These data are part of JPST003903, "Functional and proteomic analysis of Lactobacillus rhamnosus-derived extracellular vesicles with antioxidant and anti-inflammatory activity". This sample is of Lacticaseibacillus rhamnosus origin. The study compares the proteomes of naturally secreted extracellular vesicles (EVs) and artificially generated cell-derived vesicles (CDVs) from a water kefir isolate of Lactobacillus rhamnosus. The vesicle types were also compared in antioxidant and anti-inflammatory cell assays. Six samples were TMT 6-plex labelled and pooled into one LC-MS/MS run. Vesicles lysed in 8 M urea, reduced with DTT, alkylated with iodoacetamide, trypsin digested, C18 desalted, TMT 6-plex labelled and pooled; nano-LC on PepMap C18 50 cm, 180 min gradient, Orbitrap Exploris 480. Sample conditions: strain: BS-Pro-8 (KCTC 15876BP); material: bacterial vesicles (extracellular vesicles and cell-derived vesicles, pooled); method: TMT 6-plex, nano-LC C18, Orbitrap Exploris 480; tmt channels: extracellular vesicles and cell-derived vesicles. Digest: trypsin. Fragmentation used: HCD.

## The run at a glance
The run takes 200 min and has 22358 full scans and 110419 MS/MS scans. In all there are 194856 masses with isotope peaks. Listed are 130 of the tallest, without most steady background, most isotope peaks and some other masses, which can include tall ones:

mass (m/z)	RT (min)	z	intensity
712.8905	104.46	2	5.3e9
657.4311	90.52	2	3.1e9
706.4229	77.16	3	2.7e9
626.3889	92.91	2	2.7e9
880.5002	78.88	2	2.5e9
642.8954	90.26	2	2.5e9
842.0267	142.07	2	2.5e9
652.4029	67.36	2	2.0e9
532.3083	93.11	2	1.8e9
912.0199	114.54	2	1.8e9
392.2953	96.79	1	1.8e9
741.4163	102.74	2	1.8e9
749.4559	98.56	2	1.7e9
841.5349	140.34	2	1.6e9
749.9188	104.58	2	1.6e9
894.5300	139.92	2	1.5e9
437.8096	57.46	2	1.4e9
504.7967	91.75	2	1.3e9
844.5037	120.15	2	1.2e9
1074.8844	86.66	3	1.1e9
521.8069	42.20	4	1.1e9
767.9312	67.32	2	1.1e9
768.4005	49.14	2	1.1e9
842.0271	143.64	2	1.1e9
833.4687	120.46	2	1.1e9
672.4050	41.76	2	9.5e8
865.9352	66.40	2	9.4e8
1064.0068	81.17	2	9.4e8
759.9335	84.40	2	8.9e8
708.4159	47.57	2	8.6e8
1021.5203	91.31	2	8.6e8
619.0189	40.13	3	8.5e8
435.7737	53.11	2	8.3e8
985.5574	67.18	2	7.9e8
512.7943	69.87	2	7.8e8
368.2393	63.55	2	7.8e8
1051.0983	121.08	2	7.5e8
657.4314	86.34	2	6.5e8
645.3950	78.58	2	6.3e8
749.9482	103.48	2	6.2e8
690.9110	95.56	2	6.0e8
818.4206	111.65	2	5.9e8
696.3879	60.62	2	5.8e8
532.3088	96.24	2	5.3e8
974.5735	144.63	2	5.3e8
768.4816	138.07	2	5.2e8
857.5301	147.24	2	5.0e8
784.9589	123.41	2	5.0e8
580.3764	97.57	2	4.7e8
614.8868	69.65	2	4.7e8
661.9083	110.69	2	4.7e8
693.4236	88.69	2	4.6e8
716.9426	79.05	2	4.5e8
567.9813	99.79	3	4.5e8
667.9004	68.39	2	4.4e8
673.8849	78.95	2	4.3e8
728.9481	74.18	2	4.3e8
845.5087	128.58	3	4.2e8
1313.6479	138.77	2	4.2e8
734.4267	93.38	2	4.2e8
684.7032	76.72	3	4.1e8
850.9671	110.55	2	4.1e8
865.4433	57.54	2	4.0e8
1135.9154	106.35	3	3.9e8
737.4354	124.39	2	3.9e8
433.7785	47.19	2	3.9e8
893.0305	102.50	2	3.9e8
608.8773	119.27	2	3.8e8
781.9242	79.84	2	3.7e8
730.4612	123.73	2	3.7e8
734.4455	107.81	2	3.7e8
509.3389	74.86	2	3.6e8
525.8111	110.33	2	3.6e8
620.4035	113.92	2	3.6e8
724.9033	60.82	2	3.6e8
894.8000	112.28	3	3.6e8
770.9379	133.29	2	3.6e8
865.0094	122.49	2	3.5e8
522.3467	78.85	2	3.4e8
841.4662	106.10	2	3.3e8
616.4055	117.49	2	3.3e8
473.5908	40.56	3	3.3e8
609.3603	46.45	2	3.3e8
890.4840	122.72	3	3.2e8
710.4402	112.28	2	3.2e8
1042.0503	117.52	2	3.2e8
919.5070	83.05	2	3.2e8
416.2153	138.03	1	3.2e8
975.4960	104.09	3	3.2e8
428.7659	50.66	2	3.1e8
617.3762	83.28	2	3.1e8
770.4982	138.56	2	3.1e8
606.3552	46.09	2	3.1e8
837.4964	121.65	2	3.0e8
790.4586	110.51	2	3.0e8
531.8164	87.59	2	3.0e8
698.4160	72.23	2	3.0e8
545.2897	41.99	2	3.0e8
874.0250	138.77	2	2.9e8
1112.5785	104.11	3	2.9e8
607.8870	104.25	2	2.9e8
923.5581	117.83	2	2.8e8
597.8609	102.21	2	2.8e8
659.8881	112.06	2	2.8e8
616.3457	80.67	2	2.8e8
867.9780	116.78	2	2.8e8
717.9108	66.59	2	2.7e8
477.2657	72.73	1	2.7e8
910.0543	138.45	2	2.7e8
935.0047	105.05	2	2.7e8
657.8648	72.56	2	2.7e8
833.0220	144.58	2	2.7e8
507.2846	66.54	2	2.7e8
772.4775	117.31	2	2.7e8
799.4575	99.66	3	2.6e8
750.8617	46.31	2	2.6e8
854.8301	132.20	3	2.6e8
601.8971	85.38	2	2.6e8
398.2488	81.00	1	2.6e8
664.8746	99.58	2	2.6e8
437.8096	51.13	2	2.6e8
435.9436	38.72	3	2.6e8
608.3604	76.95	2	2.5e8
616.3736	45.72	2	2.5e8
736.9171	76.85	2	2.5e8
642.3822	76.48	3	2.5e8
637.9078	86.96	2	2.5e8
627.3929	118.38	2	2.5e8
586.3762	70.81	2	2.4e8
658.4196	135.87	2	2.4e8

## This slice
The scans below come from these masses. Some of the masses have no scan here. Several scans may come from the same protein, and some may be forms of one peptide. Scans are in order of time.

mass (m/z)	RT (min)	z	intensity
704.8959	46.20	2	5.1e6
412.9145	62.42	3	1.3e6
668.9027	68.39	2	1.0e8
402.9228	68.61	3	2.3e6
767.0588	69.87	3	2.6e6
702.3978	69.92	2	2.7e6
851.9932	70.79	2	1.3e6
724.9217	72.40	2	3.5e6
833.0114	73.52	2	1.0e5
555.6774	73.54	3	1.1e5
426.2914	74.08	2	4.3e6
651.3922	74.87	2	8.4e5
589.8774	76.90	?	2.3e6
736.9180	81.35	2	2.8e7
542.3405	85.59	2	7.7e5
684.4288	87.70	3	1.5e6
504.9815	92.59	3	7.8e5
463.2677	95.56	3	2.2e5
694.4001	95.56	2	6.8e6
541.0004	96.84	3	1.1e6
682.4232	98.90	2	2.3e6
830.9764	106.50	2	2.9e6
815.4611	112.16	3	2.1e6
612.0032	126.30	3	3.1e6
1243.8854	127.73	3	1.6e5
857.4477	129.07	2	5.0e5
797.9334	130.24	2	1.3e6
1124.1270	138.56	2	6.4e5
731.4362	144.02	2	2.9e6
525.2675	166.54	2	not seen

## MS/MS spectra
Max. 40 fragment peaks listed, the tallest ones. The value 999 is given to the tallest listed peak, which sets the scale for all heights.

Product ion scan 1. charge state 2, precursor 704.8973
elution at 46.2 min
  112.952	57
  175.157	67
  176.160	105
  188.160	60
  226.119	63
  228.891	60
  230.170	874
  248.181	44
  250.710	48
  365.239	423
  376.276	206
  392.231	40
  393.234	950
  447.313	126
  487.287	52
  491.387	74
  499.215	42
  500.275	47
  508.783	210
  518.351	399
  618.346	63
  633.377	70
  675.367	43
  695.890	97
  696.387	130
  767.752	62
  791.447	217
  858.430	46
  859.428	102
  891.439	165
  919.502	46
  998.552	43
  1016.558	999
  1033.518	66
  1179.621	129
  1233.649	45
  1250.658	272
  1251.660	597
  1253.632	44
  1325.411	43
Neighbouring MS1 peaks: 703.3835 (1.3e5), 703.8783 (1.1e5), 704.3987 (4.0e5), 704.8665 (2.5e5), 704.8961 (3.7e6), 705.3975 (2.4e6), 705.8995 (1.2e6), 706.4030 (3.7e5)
Assignments:
  376.28 y1 +K(tmt)
  447.31 y2 +A
  518.35 y3 +A
  633.38 y4 +D
  791.45 y6 +GT
  919.50 y7 +Q
  1016.56 y8 +P
  508.78 y8++
  393.23 b1 +(tmt)-Y
  618.35 b3 +PQ
  675.37 b4 +G
  891.44 b6 +TD
  1033.52 b8 +AA
  998.55 y8-H2O
  500.28 y8-NH3++
  365.24 a1
  695.89 p-H2O++
  696.39 p-NH3++
  226.12 int. PQ
  499.22 int. PQGTD
  230.17 intact tag
Best hit: (tmt)-YPQGTDAAK(tmt)
P(correct): 99%
Lower-ranked matches: none
Source protein: Dipeptidase PepV (pepV, A0A508Z0V2)

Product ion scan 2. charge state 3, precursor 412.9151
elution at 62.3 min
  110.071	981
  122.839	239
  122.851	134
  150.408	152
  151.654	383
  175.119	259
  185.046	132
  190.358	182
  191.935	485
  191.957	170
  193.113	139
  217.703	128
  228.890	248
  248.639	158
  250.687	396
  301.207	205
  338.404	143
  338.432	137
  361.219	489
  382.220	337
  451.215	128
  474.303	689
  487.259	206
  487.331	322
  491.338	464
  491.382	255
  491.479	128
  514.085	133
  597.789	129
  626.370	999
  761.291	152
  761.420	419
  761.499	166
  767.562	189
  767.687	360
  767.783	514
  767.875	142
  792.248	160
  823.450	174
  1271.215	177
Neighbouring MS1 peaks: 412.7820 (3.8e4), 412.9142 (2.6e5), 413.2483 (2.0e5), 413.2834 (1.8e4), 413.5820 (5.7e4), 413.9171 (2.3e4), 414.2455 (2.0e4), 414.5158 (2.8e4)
Assignments:
  175.12 y1 +R
  361.22 y3 +SV
  474.30 y4 +I
  823.45 y7 +PDH
  301.21 b1 +(tmt)-A
  626.37 b4 +IPD
  382.22 b5++ +H
  110.07 H immonium
Best hit: (tmt)-AIPDHISVR
P(correct): 80%
Lower-ranked matches: something unlisted [20%]
Source protein: UvrABC system protein A (CYJ91_10935, A0AAP8LVI8), if the peptide is right

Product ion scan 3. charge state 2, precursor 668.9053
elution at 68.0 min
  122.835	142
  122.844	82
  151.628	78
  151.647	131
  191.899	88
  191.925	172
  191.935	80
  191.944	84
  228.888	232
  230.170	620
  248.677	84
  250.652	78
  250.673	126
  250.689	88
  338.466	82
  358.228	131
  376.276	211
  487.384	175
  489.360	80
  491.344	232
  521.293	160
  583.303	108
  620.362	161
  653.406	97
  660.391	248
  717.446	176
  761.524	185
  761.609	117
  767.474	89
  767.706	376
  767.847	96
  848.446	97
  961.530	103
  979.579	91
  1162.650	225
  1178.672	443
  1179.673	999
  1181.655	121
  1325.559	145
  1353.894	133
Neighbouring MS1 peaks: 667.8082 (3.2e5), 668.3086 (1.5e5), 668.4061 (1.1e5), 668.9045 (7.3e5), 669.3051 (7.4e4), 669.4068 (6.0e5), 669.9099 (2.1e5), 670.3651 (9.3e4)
Assignments:
  376.28 y1 +K(tmt)
  489.36 y2 +L
  717.45 y4 +NN
  979.58 y6 +YV
  358.23 b2 +(tmt)-GA
  521.29 b3 +Y
  620.36 b4 +V
  848.45 b6 +NN
  961.53 b7 +L
  660.39 p-NH3++
  230.17 intact tag
Best hit: (tmt)-GAYVNNLK(tmt)
P(correct): 99%
Lower-ranked matches: none
Source protein: UvrABC system protein A (CYJ91_10935, A0AAP8LVI8)

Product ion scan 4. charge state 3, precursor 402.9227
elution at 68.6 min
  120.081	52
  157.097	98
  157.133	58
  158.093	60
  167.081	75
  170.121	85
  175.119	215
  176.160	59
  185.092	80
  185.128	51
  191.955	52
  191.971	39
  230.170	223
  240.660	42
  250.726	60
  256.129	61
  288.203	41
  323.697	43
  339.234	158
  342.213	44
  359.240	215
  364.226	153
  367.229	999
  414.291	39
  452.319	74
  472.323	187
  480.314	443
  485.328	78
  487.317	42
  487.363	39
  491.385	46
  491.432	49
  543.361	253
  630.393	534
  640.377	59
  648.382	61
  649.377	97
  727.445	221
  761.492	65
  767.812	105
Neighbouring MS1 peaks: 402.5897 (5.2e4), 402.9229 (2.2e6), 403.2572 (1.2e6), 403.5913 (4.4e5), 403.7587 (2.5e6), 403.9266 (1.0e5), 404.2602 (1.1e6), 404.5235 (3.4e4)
Assignments:
  175.12 y1 +R
  288.20 y2 +L
  359.24 y3 +A
  472.32 y4 +I
  543.36 y5 +A
  630.39 y6 +S
  727.45 y7 +P
  364.23 y7++
  367.23 b1 +(tmt)-H
  480.31 b2 +I
  240.66 b2++
  158.09 y1-NH3
  342.21 y3-NH3
  323.70 b4-H2O++
  339.23 a1
  452.32 a2
  157.10 int. PS-CO
  157.13 int. AI-CO
  167.08 int. PS-H2O
  185.09 int. PS
  185.13 int. AI
  256.13 int. PSA
  230.17 intact tag
Best hit: (tmt)-HIPSAIALR
P(correct): 99%
Lower-ranked matches: none
Source protein: UvrABC system protein A (CYJ91_10935, A0AAP8LVI8)

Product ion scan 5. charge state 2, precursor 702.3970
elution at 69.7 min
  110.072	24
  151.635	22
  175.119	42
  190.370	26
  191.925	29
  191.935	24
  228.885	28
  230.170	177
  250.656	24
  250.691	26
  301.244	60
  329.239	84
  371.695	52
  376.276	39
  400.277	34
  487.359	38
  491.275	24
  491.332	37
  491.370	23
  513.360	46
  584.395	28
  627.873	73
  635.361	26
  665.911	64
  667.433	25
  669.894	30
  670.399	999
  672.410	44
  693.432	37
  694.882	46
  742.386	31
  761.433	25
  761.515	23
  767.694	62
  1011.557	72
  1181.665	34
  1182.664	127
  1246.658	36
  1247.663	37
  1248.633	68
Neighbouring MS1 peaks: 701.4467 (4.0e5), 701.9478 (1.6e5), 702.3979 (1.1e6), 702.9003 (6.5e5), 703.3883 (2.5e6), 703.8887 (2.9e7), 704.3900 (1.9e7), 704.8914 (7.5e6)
Assignments:
  175.12 y1 +R
  329.24 b1 +(tmt)-V
  400.28 b2 +A
  513.36 b3 +L
  584.40 b4 +A
  1011.56 y9-CH4SO
  667.43 b5-CH4SO
  301.24 a1
  670.40 p-CH4SO++
  230.17 intact tag
Best hit: (tmt)-VALAM(ox)QEQLR
P(correct): 90%
Lower-ranked matches: none
Source protein: Alkaline-shock protein (BWR10_07960, A0A0J6UMP8)

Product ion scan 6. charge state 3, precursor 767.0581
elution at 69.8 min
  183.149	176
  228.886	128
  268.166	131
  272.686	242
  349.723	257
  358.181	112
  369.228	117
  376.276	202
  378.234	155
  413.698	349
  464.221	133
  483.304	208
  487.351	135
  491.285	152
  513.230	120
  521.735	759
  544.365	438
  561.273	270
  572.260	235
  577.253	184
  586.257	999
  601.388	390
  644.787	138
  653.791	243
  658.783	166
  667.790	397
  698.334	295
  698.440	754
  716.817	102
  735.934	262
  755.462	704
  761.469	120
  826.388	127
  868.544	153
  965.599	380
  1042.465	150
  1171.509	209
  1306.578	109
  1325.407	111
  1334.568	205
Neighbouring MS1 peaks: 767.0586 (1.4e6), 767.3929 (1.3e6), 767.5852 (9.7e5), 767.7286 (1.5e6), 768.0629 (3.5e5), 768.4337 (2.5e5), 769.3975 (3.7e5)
Assignments:
  376.28 y1 +K(tmt)
  544.37 y3 +PA
  272.69 y3++
  601.39 y4 +G
  698.44 y5 +P
  349.72 y5++
  755.46 y6 +G
  378.23 y6++
  868.54 y7 +L
  965.60 y8 +P
  483.30 y8++
  561.27 b3 +(tmt)-DTD
  698.33 b4 +H
  826.39 b5 +Q
  413.70 b5++
  464.22 b6++ +T
  1042.47 b7 +D
  521.74 b7++
  1171.51 b8 +E
  586.26 b8++
  1334.57 b9 +Y
  667.79 b9++
  577.25 b8-H2O++
  658.78 b9-H2O++
  1306.58 a9
  268.17 int. PLG
Best hit: (tmt)-DTDHQTDEYPLGPGPAK(tmt)
P(correct): 99%
Lower-ranked matches: none
Source protein: Dipeptidase PepV (pepV, A0A508Z0V2)

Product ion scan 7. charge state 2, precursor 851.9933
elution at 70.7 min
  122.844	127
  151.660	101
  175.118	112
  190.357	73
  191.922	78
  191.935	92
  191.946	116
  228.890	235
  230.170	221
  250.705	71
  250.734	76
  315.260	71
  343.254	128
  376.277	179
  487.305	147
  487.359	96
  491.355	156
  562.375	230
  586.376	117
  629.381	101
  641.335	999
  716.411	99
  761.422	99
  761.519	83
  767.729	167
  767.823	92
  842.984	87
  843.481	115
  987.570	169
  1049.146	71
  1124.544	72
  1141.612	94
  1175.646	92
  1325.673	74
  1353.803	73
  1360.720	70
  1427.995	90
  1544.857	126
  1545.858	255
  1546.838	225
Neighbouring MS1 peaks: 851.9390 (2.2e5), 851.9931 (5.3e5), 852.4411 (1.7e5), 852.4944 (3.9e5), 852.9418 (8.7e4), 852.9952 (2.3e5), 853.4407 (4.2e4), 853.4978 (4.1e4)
Assignments:
  376.28 y1 +K(tmt)
  562.38 y3 +SV
  987.57 y8
  1175.65 y10 +TS
  1360.72 y12 +GQ
  343.25 b1 +(tmt)-L
  629.38 b4 +GQT
  716.41 b5 +S
  1141.61 b10
  315.26 a1
  842.98 p-H2O++
  843.48 p-NH3++
  230.17 intact tag
Best hit: (tmt)-LGQTSPAAADSVK(tmt)
P(correct): 99%
Lower-ranked matches: none
Source protein: UvrABC system protein A (CYJ91_10935, A0AAP8LVI8)

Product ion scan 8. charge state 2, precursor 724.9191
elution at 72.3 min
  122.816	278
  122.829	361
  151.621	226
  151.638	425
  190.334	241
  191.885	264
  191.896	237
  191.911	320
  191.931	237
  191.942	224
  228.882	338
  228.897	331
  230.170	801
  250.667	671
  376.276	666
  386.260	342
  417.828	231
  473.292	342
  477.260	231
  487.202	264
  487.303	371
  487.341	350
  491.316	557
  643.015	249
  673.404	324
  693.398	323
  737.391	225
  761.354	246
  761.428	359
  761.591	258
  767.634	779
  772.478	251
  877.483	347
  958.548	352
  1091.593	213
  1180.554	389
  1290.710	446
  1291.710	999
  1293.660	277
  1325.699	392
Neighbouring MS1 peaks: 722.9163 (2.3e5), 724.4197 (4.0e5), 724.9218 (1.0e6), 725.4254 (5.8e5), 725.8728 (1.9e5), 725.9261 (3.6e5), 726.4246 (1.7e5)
Assignments:
  376.28 y1 +K(tmt)
  877.48 y6
  386.26 b2 +(tmt)-GV
  473.29 b3 +S
  673.40 b5 +VT
  772.48 b6 +V
  958.55 b8 +AD
  230.17 intact tag
Best hit: (tmt)-GVSVTVADDK(tmt)
P(correct): 85%
Lower-ranked matches: something unlisted [15%]
Source protein: Alkaline-shock protein (BWR10_07960, A0A0J6UMP8)

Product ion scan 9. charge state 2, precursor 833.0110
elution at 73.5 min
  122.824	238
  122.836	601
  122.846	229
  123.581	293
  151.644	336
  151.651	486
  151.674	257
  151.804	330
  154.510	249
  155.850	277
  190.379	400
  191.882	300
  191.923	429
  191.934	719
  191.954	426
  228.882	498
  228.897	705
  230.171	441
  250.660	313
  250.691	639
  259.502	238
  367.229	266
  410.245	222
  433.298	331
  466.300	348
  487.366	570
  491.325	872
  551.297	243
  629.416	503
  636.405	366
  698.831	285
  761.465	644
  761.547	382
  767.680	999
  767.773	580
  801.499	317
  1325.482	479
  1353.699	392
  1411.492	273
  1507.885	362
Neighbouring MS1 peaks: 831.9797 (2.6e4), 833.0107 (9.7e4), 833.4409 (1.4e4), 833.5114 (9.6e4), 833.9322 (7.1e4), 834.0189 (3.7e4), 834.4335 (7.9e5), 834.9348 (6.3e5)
Assignments:
  433.30 y2 +GK(tmt)
  629.42 y4 +PV
  801.50 y6 +AT
  367.23 b1 +(tmt)-H
  466.30 b2 +V
  636.41 b4 +VA
  230.17 intact tag
Best hit: (tmt)-HVVAIDATPVGK(tmt)
P(correct): 85%
Lower-ranked matches: something unlisted [15%]
Source protein: UvrABC system protein A (CYJ91_10935, A0AAP8LVI8)

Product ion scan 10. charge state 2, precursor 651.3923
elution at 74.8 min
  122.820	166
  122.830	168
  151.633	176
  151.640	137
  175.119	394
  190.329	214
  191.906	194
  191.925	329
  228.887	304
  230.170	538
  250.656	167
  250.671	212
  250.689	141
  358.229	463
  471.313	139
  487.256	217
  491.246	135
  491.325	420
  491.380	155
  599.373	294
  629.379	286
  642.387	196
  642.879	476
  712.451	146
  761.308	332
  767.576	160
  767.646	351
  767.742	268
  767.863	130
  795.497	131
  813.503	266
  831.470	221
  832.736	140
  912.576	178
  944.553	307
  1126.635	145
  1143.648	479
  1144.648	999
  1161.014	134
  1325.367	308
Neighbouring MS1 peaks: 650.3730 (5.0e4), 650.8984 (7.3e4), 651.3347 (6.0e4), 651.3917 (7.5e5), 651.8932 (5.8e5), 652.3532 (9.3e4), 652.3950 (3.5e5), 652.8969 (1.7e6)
Assignments:
  175.12 y1 +R
  831.47 y7
  944.55 y8 +L
  358.23 b1 +(tmt)-Q
  471.31 b2 +L
  599.37 b3 +Q
  712.45 b4 +L
  813.50 b5 +T
  912.58 b6 +V
  795.50 b5-H2O
  642.39 p-H2O++
  642.88 p-NH3++
  230.17 intact tag
Best hit: (tmt)-QLQLTVTNR
P(correct): 50%
Lower-ranked matches: (tmt)-QLQITVTNR [50%]
Mass alone cannot separate the I and L versions.
Source protein: UvrABC system protein A (CYJ91_10935, A0AAP8LVI8)

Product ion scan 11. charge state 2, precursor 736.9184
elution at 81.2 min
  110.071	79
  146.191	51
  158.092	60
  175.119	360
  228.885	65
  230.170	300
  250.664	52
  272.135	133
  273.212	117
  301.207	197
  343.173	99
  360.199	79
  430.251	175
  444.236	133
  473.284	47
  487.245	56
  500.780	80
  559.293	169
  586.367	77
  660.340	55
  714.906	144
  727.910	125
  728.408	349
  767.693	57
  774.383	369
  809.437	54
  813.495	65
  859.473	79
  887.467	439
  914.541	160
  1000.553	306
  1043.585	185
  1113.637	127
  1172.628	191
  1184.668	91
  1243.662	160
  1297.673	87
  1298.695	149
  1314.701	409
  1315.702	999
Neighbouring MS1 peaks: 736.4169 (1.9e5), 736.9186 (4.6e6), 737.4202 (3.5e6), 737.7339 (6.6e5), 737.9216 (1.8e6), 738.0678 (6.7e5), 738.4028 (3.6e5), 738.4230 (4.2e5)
Assignments:
  175.12 y1 +R
  360.20 y3 +AN
  473.28 y4 +L
  586.37 y5 +I
  813.50 y7 +NI
  914.54 y8 +T
  1043.59 y9 +E
  1172.63 y10 +E
  301.21 b1 +(tmt)-A
  430.25 b2 +E
  559.29 b3 +E
  660.34 b4 +T
  774.38 b5 +N
  887.47 b6 +I
  1000.55 b7 +I
  1113.64 b8 +L
  1184.67 b9 +A
  158.09 y1-NH3
  272.14 y2-NH3
  343.17 y3-NH3
  273.21 a1
  859.47 a6
  727.91 p-H2O++
  728.41 p-NH3++
  230.17 intact tag
Best hit: (tmt)-AEETNIILANR
P(correct): 99%
Lower-ranked matches: none
Source protein: Alkaline-shock protein (BWR10_07960, A0A0J6UMP8)

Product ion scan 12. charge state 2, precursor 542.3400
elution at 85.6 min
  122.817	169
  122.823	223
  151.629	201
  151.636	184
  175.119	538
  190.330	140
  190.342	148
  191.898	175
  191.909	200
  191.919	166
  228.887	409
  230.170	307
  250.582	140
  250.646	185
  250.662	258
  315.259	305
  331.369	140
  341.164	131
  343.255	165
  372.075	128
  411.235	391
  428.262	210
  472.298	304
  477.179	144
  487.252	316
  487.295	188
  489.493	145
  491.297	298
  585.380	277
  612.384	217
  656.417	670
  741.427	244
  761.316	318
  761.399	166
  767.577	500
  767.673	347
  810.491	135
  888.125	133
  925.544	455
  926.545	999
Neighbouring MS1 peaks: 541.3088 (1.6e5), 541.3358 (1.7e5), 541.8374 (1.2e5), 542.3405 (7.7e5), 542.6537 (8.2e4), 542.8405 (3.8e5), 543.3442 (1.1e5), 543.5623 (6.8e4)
Assignments:
  175.12 y1 +R
  428.26 y4 +PGV
  612.38 y6 +LA
  741.43 y7 +E
  343.26 b1 +(tmt)-L
  472.30 b2 +E
  585.38 b3 +L
  656.42 b4 +A
  810.49 b6 +PG
  411.24 y4-NH3
  315.26 a1
  230.17 intact tag
Best hit: (tmt)-LELAPGVR
P(correct): 99%
Lower-ranked matches: none
Source protein: HlyC/CorC family transporter (CYJ91_00335, A0AAP8J1Z9)

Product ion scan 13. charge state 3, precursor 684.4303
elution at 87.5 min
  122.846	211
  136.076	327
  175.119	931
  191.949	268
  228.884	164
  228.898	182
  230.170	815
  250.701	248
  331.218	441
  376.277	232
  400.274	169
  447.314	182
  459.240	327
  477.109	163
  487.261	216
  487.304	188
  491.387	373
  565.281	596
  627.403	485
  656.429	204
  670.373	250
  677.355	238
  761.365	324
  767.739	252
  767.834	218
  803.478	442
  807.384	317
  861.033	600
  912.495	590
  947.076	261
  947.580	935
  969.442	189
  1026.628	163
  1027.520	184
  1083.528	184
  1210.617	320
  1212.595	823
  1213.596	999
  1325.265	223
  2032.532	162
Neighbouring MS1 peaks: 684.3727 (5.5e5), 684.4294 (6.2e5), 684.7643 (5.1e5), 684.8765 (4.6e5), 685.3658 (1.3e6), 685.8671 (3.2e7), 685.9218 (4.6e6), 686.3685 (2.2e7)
Assignments:
  376.28 y1 +K(tmt)
  447.31 y2 +A
  861.03 y15++
  331.22 b1 +(tmt)-T
  400.27 a2
  230.17 intact tag
Best hit: (tmt)-TPLIVRPQAGSAAIAK(tmt)
P(correct): 35%
Lower-ranked matches: something unlisted [65%]
Source protein: UvrABC system protein A (CYJ91_10935, A0AAP8LVI8), if the peptide is right

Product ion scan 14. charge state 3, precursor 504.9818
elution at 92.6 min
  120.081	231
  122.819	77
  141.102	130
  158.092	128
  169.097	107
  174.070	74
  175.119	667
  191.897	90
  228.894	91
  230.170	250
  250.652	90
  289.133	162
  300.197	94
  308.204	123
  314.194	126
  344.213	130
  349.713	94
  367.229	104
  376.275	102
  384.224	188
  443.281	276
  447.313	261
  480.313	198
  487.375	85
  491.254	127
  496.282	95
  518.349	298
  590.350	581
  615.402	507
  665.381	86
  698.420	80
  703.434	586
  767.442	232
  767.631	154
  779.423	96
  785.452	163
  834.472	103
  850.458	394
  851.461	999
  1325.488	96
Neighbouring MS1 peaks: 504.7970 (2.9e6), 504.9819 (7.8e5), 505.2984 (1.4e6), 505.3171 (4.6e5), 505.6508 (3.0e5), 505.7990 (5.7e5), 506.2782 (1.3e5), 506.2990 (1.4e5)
Assignments:
  376.28 y1 +K(tmt)
  447.31 y2 +A
  518.35 y3 +A
  615.40 y4 +P
  308.20 y4++
  367.23 b1 +(tmt)-H
  480.31 b2 +L
  314.19 b3++ +F
  698.42 b4 +A
  349.71 b4++
  785.45 b5 +S
  767.44 b5-H2O
  384.22 b5-H2O++
  120.08 F immonium
  230.17 intact tag
Best hit: (tmt)-HLFASLPAAK(tmt)
P(correct): 99%
Lower-ranked matches: none
Source protein: UvrABC system protein A (CYJ91_10935, A0AAP8LVI8)

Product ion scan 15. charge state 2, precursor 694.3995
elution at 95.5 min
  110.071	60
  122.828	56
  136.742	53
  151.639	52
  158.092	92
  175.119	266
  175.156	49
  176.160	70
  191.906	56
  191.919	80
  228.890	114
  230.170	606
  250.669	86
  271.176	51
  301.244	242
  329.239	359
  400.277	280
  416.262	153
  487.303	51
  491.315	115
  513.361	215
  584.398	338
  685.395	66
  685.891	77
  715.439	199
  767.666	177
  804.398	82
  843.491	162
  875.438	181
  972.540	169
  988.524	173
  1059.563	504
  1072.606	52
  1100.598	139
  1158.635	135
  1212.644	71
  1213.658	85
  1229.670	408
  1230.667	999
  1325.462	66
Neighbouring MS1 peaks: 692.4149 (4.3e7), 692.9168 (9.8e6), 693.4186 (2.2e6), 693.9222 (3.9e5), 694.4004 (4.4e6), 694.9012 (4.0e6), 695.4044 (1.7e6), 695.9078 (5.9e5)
Compared with scan 5, this peptide measures about 16.00 Da lighter. Shared peaks include scan 5's b1, b2, b3, b4 and y1.
Assignments:
  175.12 y1 +R
  416.26 y3 +QL
  804.40 y6 +MQE
  875.44 y7 +A
  988.52 y8 +L
  1059.56 y9 +A
  329.24 b1 +(tmt)-V
  400.28 b2 +A
  513.36 b3 +L
  584.40 b4 +A
  715.44 b5 +M
  843.49 b6 +Q
  972.54 b7 +E
  1100.60 b8 +Q
  158.09 y1-NH3
  271.18 y2-NH3
  301.24 a1
  1072.61 a8
  685.40 p-H2O++
  685.89 p-NH3++
  230.17 intact tag
Best hit: (tmt)-VALAMQEQLR
P(correct): 99%
Lower-ranked matches: none
Source protein: Alkaline-shock protein (BWR10_07960, A0A0J6UMP8)

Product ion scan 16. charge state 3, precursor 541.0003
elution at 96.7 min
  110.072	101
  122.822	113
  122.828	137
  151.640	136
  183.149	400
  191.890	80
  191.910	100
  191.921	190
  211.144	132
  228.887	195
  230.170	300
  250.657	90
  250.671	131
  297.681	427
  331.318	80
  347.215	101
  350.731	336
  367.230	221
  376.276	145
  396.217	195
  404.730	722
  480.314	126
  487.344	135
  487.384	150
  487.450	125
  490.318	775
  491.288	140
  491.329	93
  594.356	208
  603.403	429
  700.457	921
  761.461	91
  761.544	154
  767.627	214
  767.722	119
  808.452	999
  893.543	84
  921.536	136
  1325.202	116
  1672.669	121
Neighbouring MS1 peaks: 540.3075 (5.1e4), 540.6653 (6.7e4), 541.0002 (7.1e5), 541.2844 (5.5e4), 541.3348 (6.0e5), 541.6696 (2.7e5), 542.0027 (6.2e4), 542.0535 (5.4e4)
Assignments:
  376.28 y1 +K(tmt)
  490.32 y2 +N
  603.40 y3 +L
  700.46 y4 +P
  350.73 y4++
  367.23 b1 +(tmt)-H
  480.31 b2 +L
  594.36 b3 +N
  297.68 b3++
  347.22 b4++ +V
  808.45 b5 +D
  404.73 b5++
  921.54 b6 +I
  396.22 b5-NH3++
  893.54 a6
  183.15 int. IP-CO
  211.14 int. IP
  110.07 H immonium
  230.17 intact tag
Best hit: (tmt)-HLNVDIPLNK(tmt)
P(correct): 99%
Lower-ranked matches: none
Source protein: UvrABC system protein A (CYJ91_10935, A0AAP8LVI8)

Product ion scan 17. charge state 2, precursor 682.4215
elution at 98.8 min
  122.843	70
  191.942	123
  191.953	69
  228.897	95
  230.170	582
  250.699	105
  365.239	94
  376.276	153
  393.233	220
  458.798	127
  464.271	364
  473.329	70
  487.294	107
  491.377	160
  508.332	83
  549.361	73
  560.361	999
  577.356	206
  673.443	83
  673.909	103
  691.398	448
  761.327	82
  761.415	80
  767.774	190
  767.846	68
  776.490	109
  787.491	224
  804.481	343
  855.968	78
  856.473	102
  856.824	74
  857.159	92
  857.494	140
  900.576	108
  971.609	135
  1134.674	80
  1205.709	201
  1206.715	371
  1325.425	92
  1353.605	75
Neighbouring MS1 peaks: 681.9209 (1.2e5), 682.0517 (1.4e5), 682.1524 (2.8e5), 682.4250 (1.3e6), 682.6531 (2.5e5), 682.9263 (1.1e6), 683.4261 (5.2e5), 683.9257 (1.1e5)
Assignments:
  376.28 y1 +K(tmt)
  560.36 y3 +PS
  673.44 y4 +I
  787.49 y5 +N
  900.58 y6 +I
  971.61 y7 +A
  393.23 b1 +(tmt)-Y
  464.27 b2 +A
  577.36 b3 +I
  691.40 b4 +N
  804.48 b5 +I
  365.24 a1
  549.36 a3
  776.49 a5
  673.91 p-NH3++
  230.17 intact tag
Best hit: (tmt)-YAINIPSK(tmt)
P(correct): 99%
Lower-ranked matches: none
Source protein: UvrABC system protein A (CYJ91_10935, A0AAP8LVI8)

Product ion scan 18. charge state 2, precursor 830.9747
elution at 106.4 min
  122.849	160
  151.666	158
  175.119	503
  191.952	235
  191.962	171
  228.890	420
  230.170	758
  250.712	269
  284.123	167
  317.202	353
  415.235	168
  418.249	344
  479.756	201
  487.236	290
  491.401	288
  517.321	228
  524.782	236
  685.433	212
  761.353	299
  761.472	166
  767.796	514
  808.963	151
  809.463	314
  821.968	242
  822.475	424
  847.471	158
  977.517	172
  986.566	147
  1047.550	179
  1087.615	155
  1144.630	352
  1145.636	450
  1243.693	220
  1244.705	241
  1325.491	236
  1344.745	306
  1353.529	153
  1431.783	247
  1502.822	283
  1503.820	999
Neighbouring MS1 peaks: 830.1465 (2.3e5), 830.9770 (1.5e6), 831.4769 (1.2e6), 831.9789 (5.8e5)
Assignments:
  175.12 y1 +R
  685.43 y6
  986.57 y9 +ATE
  1087.62 y10 +T
  1144.63 y11 +G
  1243.69 y12 +V
  1344.75 y13 +T
  317.20 b1 +(tmt)-S
  418.25 b2 +T
  517.32 b3 +V
  847.47 b7
  1047.55 b9 +EA
  821.97 p-H2O++
  230.17 intact tag
  822.48 p-H2O++ iso1
  1145.64 y11 iso1
  1244.71 y12 iso1
Best hit: (tmt)-STVGTATEALNVIR
P(correct): 99%
Lower-ranked matches: none
Source protein: UvrABC system protein A (CYJ91_10935, A0AAP8LVI8)

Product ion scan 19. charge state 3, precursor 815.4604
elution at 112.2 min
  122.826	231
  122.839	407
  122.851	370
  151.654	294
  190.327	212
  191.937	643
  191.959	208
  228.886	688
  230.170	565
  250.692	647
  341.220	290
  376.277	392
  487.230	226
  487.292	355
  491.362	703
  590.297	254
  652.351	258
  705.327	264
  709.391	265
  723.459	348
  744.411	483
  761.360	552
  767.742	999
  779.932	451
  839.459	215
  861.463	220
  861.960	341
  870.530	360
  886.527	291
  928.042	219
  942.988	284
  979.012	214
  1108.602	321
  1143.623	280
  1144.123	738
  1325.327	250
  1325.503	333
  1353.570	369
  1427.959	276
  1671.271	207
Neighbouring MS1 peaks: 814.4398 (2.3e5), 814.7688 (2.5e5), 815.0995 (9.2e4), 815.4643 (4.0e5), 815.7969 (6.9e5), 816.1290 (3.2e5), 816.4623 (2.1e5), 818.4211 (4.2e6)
Assignments:
  376.28 y1 +K(tmt)
  723.46 y4 +YAL
  886.53 y5 +Y
  870.53 y12++
  928.04 y13++ +D
  590.30 b4
  705.33 b5 +D
  652.35 b9++
  744.41 b11++ +IA
  779.93 b12++ +A
  861.46 b13++ +Y
  942.99 b14++ +Y
  230.17 intact tag
  861.96 b13++ iso1
Best hit: (tmt)-GTSDDK(tmt)GPSIAAYYALK(tmt)
P(correct): 99%
Lower-ranked matches: none
Source protein: Dipeptidase PepV (pepV, A0A508Z0V2)

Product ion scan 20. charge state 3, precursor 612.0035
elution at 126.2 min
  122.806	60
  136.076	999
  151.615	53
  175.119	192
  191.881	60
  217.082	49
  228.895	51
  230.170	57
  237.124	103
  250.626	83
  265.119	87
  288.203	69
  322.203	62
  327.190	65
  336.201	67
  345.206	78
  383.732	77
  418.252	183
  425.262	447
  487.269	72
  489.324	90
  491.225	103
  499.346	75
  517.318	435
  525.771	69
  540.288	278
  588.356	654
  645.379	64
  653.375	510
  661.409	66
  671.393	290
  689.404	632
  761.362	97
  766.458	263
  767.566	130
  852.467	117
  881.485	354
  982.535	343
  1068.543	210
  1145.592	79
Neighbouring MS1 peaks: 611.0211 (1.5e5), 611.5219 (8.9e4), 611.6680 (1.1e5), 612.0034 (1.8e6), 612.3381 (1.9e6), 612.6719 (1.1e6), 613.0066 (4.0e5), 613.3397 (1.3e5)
Assignments:
  175.12 y1 +R
  288.20 y2 +L
  425.26 y3 +H
  540.29 y4 +D
  653.38 y5 +L
  327.19 y5++
  766.46 y6 +I
  383.73 y6++
  881.49 y7 +D
  982.54 y8 +T
  1145.59 y9 +Y
  418.25 b2 +(tmt)-ST
  517.32 b3 +V
  588.36 b4 +A
  689.40 b5 +T
  852.47 b6 +Y
  1068.54 b8 +TD
  671.39 b5-H2O
  489.32 a3
  661.41 a5
  217.08 int. TD
  237.12 int. TY-CO
  265.12 int. TY
  136.08 Y immonium
  230.17 intact tag
Best hit: (tmt)-STVATYTDILDHLR
P(correct): 99%
Lower-ranked matches: none
Source protein: UvrABC system protein A (CYJ91_10935, A0AAP8LVI8)

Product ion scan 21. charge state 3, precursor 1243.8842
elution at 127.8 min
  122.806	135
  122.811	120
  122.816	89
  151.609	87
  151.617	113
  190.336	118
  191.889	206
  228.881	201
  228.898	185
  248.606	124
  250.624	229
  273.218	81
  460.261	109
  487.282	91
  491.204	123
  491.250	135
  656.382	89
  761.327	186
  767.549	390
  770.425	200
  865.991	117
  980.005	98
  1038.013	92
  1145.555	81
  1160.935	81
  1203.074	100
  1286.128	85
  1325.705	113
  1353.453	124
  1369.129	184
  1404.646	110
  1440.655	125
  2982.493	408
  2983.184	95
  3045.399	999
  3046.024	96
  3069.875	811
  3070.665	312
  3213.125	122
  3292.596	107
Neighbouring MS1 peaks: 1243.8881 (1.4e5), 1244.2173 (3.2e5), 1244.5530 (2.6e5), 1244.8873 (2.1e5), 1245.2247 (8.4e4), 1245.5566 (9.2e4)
Assignments:
  460.26 b2 +(tmt)-TE
  656.38 b4 +PV
  770.43 b5 +N
  980.01 b13++
  1145.56 b16++ +DTD
  1203.07 b17++ +D
Best hit: (tmt)-TEPVNPEDLFK(tmt)DDDTDDTDDAATTSGQDDE
P(correct): 60%
Lower-ranked matches: something unlisted [40%]
Source protein: Alkaline-shock protein (BWR10_07960, A0A0J6UMP8), if the peptide is right

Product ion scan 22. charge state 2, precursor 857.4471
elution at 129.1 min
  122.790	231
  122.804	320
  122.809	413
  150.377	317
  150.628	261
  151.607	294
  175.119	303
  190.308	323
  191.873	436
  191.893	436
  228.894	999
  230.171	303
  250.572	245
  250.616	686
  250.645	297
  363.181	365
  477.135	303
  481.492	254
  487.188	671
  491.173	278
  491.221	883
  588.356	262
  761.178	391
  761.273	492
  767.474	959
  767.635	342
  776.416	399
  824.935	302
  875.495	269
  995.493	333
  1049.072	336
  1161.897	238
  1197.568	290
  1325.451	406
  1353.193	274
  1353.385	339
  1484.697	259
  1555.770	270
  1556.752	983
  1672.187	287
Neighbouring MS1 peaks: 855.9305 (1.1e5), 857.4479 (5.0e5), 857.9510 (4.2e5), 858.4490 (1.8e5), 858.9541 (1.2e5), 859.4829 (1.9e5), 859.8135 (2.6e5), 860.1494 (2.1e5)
Assignments:
  175.12 y1 +R
  363.18 y3 +GM
  995.49 y9
  1197.57 y11 +AM
  588.36 b4
  776.42 b6 +MG
  875.50 b7 +V
  230.17 intact tag
Best hit: (tmt)-SSLAMGVLYAEGMR
P(correct): 90%
Lower-ranked matches: none
Source protein: UvrABC system protein A (CYJ91_10935, A0AAP8LVI8)

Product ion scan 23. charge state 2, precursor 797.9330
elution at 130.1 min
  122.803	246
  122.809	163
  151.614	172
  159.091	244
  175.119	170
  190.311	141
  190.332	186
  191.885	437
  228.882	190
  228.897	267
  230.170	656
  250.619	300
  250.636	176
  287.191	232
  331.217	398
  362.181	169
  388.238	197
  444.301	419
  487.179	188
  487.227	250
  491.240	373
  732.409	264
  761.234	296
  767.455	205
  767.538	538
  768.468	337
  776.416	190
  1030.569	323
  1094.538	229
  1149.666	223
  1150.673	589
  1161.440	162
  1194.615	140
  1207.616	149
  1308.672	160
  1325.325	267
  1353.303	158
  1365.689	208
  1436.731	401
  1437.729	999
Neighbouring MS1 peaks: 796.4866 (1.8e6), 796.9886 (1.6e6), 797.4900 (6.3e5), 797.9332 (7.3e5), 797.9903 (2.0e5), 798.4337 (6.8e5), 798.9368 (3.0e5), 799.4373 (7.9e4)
Assignments:
  175.12 y1 +R
  1094.54 y10
  1207.62 y11 +L
  1308.67 y12 +T
  287.19 b1 +(tmt)-G
  388.24 b2 +T
  732.41 b6
  1030.57 b9 +INA
  362.18 y3-NH3
  159.09 W immonium
  230.17 intact tag
Best hit: (tmt)-GTLGSSINAWFGR
P(correct): 99%
Lower-ranked matches: none
Source protein: Alkaline-shock protein (BWR10_07960, A0A0J6UMP8)

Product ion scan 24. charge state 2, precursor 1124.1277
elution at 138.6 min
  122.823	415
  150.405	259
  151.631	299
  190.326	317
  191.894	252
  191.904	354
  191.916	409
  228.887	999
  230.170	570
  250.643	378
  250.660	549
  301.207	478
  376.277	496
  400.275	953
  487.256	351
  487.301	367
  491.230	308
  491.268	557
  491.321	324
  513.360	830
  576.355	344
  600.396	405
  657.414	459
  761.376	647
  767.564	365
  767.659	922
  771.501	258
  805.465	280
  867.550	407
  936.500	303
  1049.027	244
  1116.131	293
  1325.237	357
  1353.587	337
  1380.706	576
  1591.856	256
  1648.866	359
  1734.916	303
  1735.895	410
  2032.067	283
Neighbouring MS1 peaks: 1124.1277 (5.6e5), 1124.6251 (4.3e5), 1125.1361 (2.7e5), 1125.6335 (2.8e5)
Assignments:
  376.28 y1 +K(tmt)
  576.36 y3 +AE
  805.47 y5 +TQ
  936.50 y6 +M
  1380.71 y10
  301.21 b1 +(tmt)-A
  400.28 b2 +V
  513.36 b3 +I
  600.40 b4 +S
  657.41 b5 +G
  867.55 b7 +PL
  230.17 intact tag
Best hit: (tmt)-AVISGPLPEAFMTQAEK(tmt)
P(correct): 99%
Lower-ranked matches: none
Source protein: Dipeptidase PepV (pepV, A0A508Z0V2)

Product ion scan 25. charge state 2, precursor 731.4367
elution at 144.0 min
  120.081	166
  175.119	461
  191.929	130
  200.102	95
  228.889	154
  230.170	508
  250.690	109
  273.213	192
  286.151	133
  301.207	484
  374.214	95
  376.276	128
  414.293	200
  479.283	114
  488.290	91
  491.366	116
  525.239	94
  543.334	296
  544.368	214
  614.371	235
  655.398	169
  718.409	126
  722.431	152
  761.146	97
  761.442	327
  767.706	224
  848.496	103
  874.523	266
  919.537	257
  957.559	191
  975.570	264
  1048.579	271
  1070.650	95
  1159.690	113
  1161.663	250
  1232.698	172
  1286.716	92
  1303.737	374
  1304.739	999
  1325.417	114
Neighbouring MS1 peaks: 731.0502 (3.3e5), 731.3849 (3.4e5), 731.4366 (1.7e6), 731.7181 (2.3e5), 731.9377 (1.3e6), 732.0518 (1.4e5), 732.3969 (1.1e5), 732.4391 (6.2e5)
Assignments:
  175.12 y1 +R
  374.21 y3 +AQ
  848.50 y7
  919.54 y8 +A
  1048.58 y9 +E
  1161.66 y10 +L
  301.21 b1 +(tmt)-A
  414.29 b2 +L
  543.33 b3 +E
  614.37 b4 +A
  761.44 b5 +F
  874.52 b6 +L
  975.57 b7 +T
  1159.69 b9 +IA
  286.15 y2-NH3
  957.56 b7-H2O
  1070.65 b8-H2O
  273.21 a1
  722.43 p-H2O++
  200.10 int. AQ
  120.08 F immonium
  230.17 intact tag
Best hit: (tmt)-ALEAFLTIAQR
P(correct): 99%
Lower-ranked matches: none
Source protein: Dipeptidase PepV (pepV, A0A508Z0V2)

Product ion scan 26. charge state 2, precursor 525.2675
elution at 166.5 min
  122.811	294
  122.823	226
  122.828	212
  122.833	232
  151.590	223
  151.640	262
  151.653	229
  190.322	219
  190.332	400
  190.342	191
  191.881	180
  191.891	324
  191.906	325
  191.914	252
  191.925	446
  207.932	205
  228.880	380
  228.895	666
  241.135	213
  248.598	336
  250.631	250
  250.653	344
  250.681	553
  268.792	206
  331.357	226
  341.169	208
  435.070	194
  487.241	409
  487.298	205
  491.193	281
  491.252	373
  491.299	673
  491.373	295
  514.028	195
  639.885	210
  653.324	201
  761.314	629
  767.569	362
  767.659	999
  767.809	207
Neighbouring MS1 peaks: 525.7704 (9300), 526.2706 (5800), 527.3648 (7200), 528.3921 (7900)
Assignments: no ion series assigned
Best hit: no reliable match

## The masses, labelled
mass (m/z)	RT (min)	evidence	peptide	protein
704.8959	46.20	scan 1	(tmt)-YPQGTDAAK(tmt)	pepV
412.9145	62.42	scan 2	(tmt)-AIPDHISVR (uncertain)	UvrABC system protein A (A0AAP8LVI8), if the peptide is right
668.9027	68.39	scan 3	(tmt)-GAYVNNLK(tmt)	UvrABC system protein A (A0AAP8LVI8)
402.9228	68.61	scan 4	(tmt)-HIPSAIALR	UvrABC system protein A (A0AAP8LVI8)
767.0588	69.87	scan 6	(tmt)-DTDHQTDEYPLGPGPAK(tmt)	pepV
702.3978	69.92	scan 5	(tmt)-VALAM(ox)QEQLR	Alkaline-shock protein (A0A0J6UMP8)
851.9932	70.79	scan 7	(tmt)-LGQTSPAAADSVK(tmt)	UvrABC system protein A (A0AAP8LVI8)
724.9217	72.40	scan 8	(tmt)-GVSVTVADDK(tmt)	Alkaline-shock protein (A0A0J6UMP8)
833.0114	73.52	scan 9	(tmt)-HVVAIDATPVGK(tmt)	UvrABC system protein A (A0AAP8LVI8)
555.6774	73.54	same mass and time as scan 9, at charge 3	(tmt)-HVVAIDATPVGK(tmt)	UvrABC system protein A (A0AAP8LVI8)
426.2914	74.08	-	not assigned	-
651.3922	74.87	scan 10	(tmt)-QLQLTVTNR (I or L uncertain)	UvrABC system protein A (A0AAP8LVI8)
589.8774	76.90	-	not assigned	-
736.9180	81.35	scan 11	(tmt)-AEETNIILANR	Alkaline-shock protein (A0A0J6UMP8)
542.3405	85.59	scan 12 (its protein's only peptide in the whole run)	(tmt)-LELAPGVR	HlyC/CorC family transporter (A0AAP8J1Z9) (rests on one peptide)
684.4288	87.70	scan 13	(tmt)-TPLIVRPQAGSAAIAK(tmt) (only a guess)	UvrABC system protein A (A0AAP8LVI8), if the peptide is right
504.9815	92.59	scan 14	(tmt)-HLFASLPAAK(tmt)	UvrABC system protein A (A0AAP8LVI8)
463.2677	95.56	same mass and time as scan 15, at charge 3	(tmt)-VALAMQEQLR	Alkaline-shock protein (A0A0J6UMP8)
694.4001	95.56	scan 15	(tmt)-VALAMQEQLR	Alkaline-shock protein (A0A0J6UMP8)
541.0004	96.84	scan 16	(tmt)-HLNVDIPLNK(tmt)	UvrABC system protein A (A0AAP8LVI8)
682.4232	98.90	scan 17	(tmt)-YAINIPSK(tmt)	UvrABC system protein A (A0AAP8LVI8)
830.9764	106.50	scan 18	(tmt)-STVGTATEALNVIR	UvrABC system protein A (A0AAP8LVI8)
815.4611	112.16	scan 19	(tmt)-GTSDDK(tmt)GPSIAAYYALK(tmt)	pepV
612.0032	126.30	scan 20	(tmt)-STVATYTDILDHLR	UvrABC system protein A (A0AAP8LVI8)
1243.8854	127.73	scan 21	(tmt)-TEPVNPEDLFK(tmt)DDDTDDTDDAATTSGQDDE (uncertain)	Alkaline-shock protein (A0A0J6UMP8), if the peptide is right
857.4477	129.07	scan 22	(tmt)-SSLAMGVLYAEGMR	UvrABC system protein A (A0AAP8LVI8)
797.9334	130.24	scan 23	(tmt)-GTLGSSINAWFGR	Alkaline-shock protein (A0A0J6UMP8)
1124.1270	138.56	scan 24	(tmt)-AVISGPLPEAFMTQAEK(tmt)	pepV
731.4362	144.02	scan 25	(tmt)-ALEAFLTIAQR	pepV
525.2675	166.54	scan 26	not assigned	-

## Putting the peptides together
- Scans 1, 6, 19, 24 and 25: 5 peptides of Dipeptidase PepV (pepV, A0A508Z0V2). These scans cover residues 31-58, 115-131, 225-241 and 350-358 of its 467 residues.
- Scans 3, 4, 7, 9, 10, 14, 16, 17, 18, 20 and 22: 11 peptides of UvrABC system protein A (CYJ91_10935, A0AAP8LVI8). These scans cover residues 11-28, 41-54, 68-89, 99-112, 252-259, 513-521, 581-592 and 596-619 of its 842 residues. Scans 2 and 13 may belong here too.
- Scans 5, 8, 11, 15 and 23: 4 peptides of Alkaline-shock protein (BWR10_07960, A0A0J6UMP8). These scans cover residues 2-12, 45-57, 63-72 and 90-99 of its 154 residues. Scan 21 may belong here too.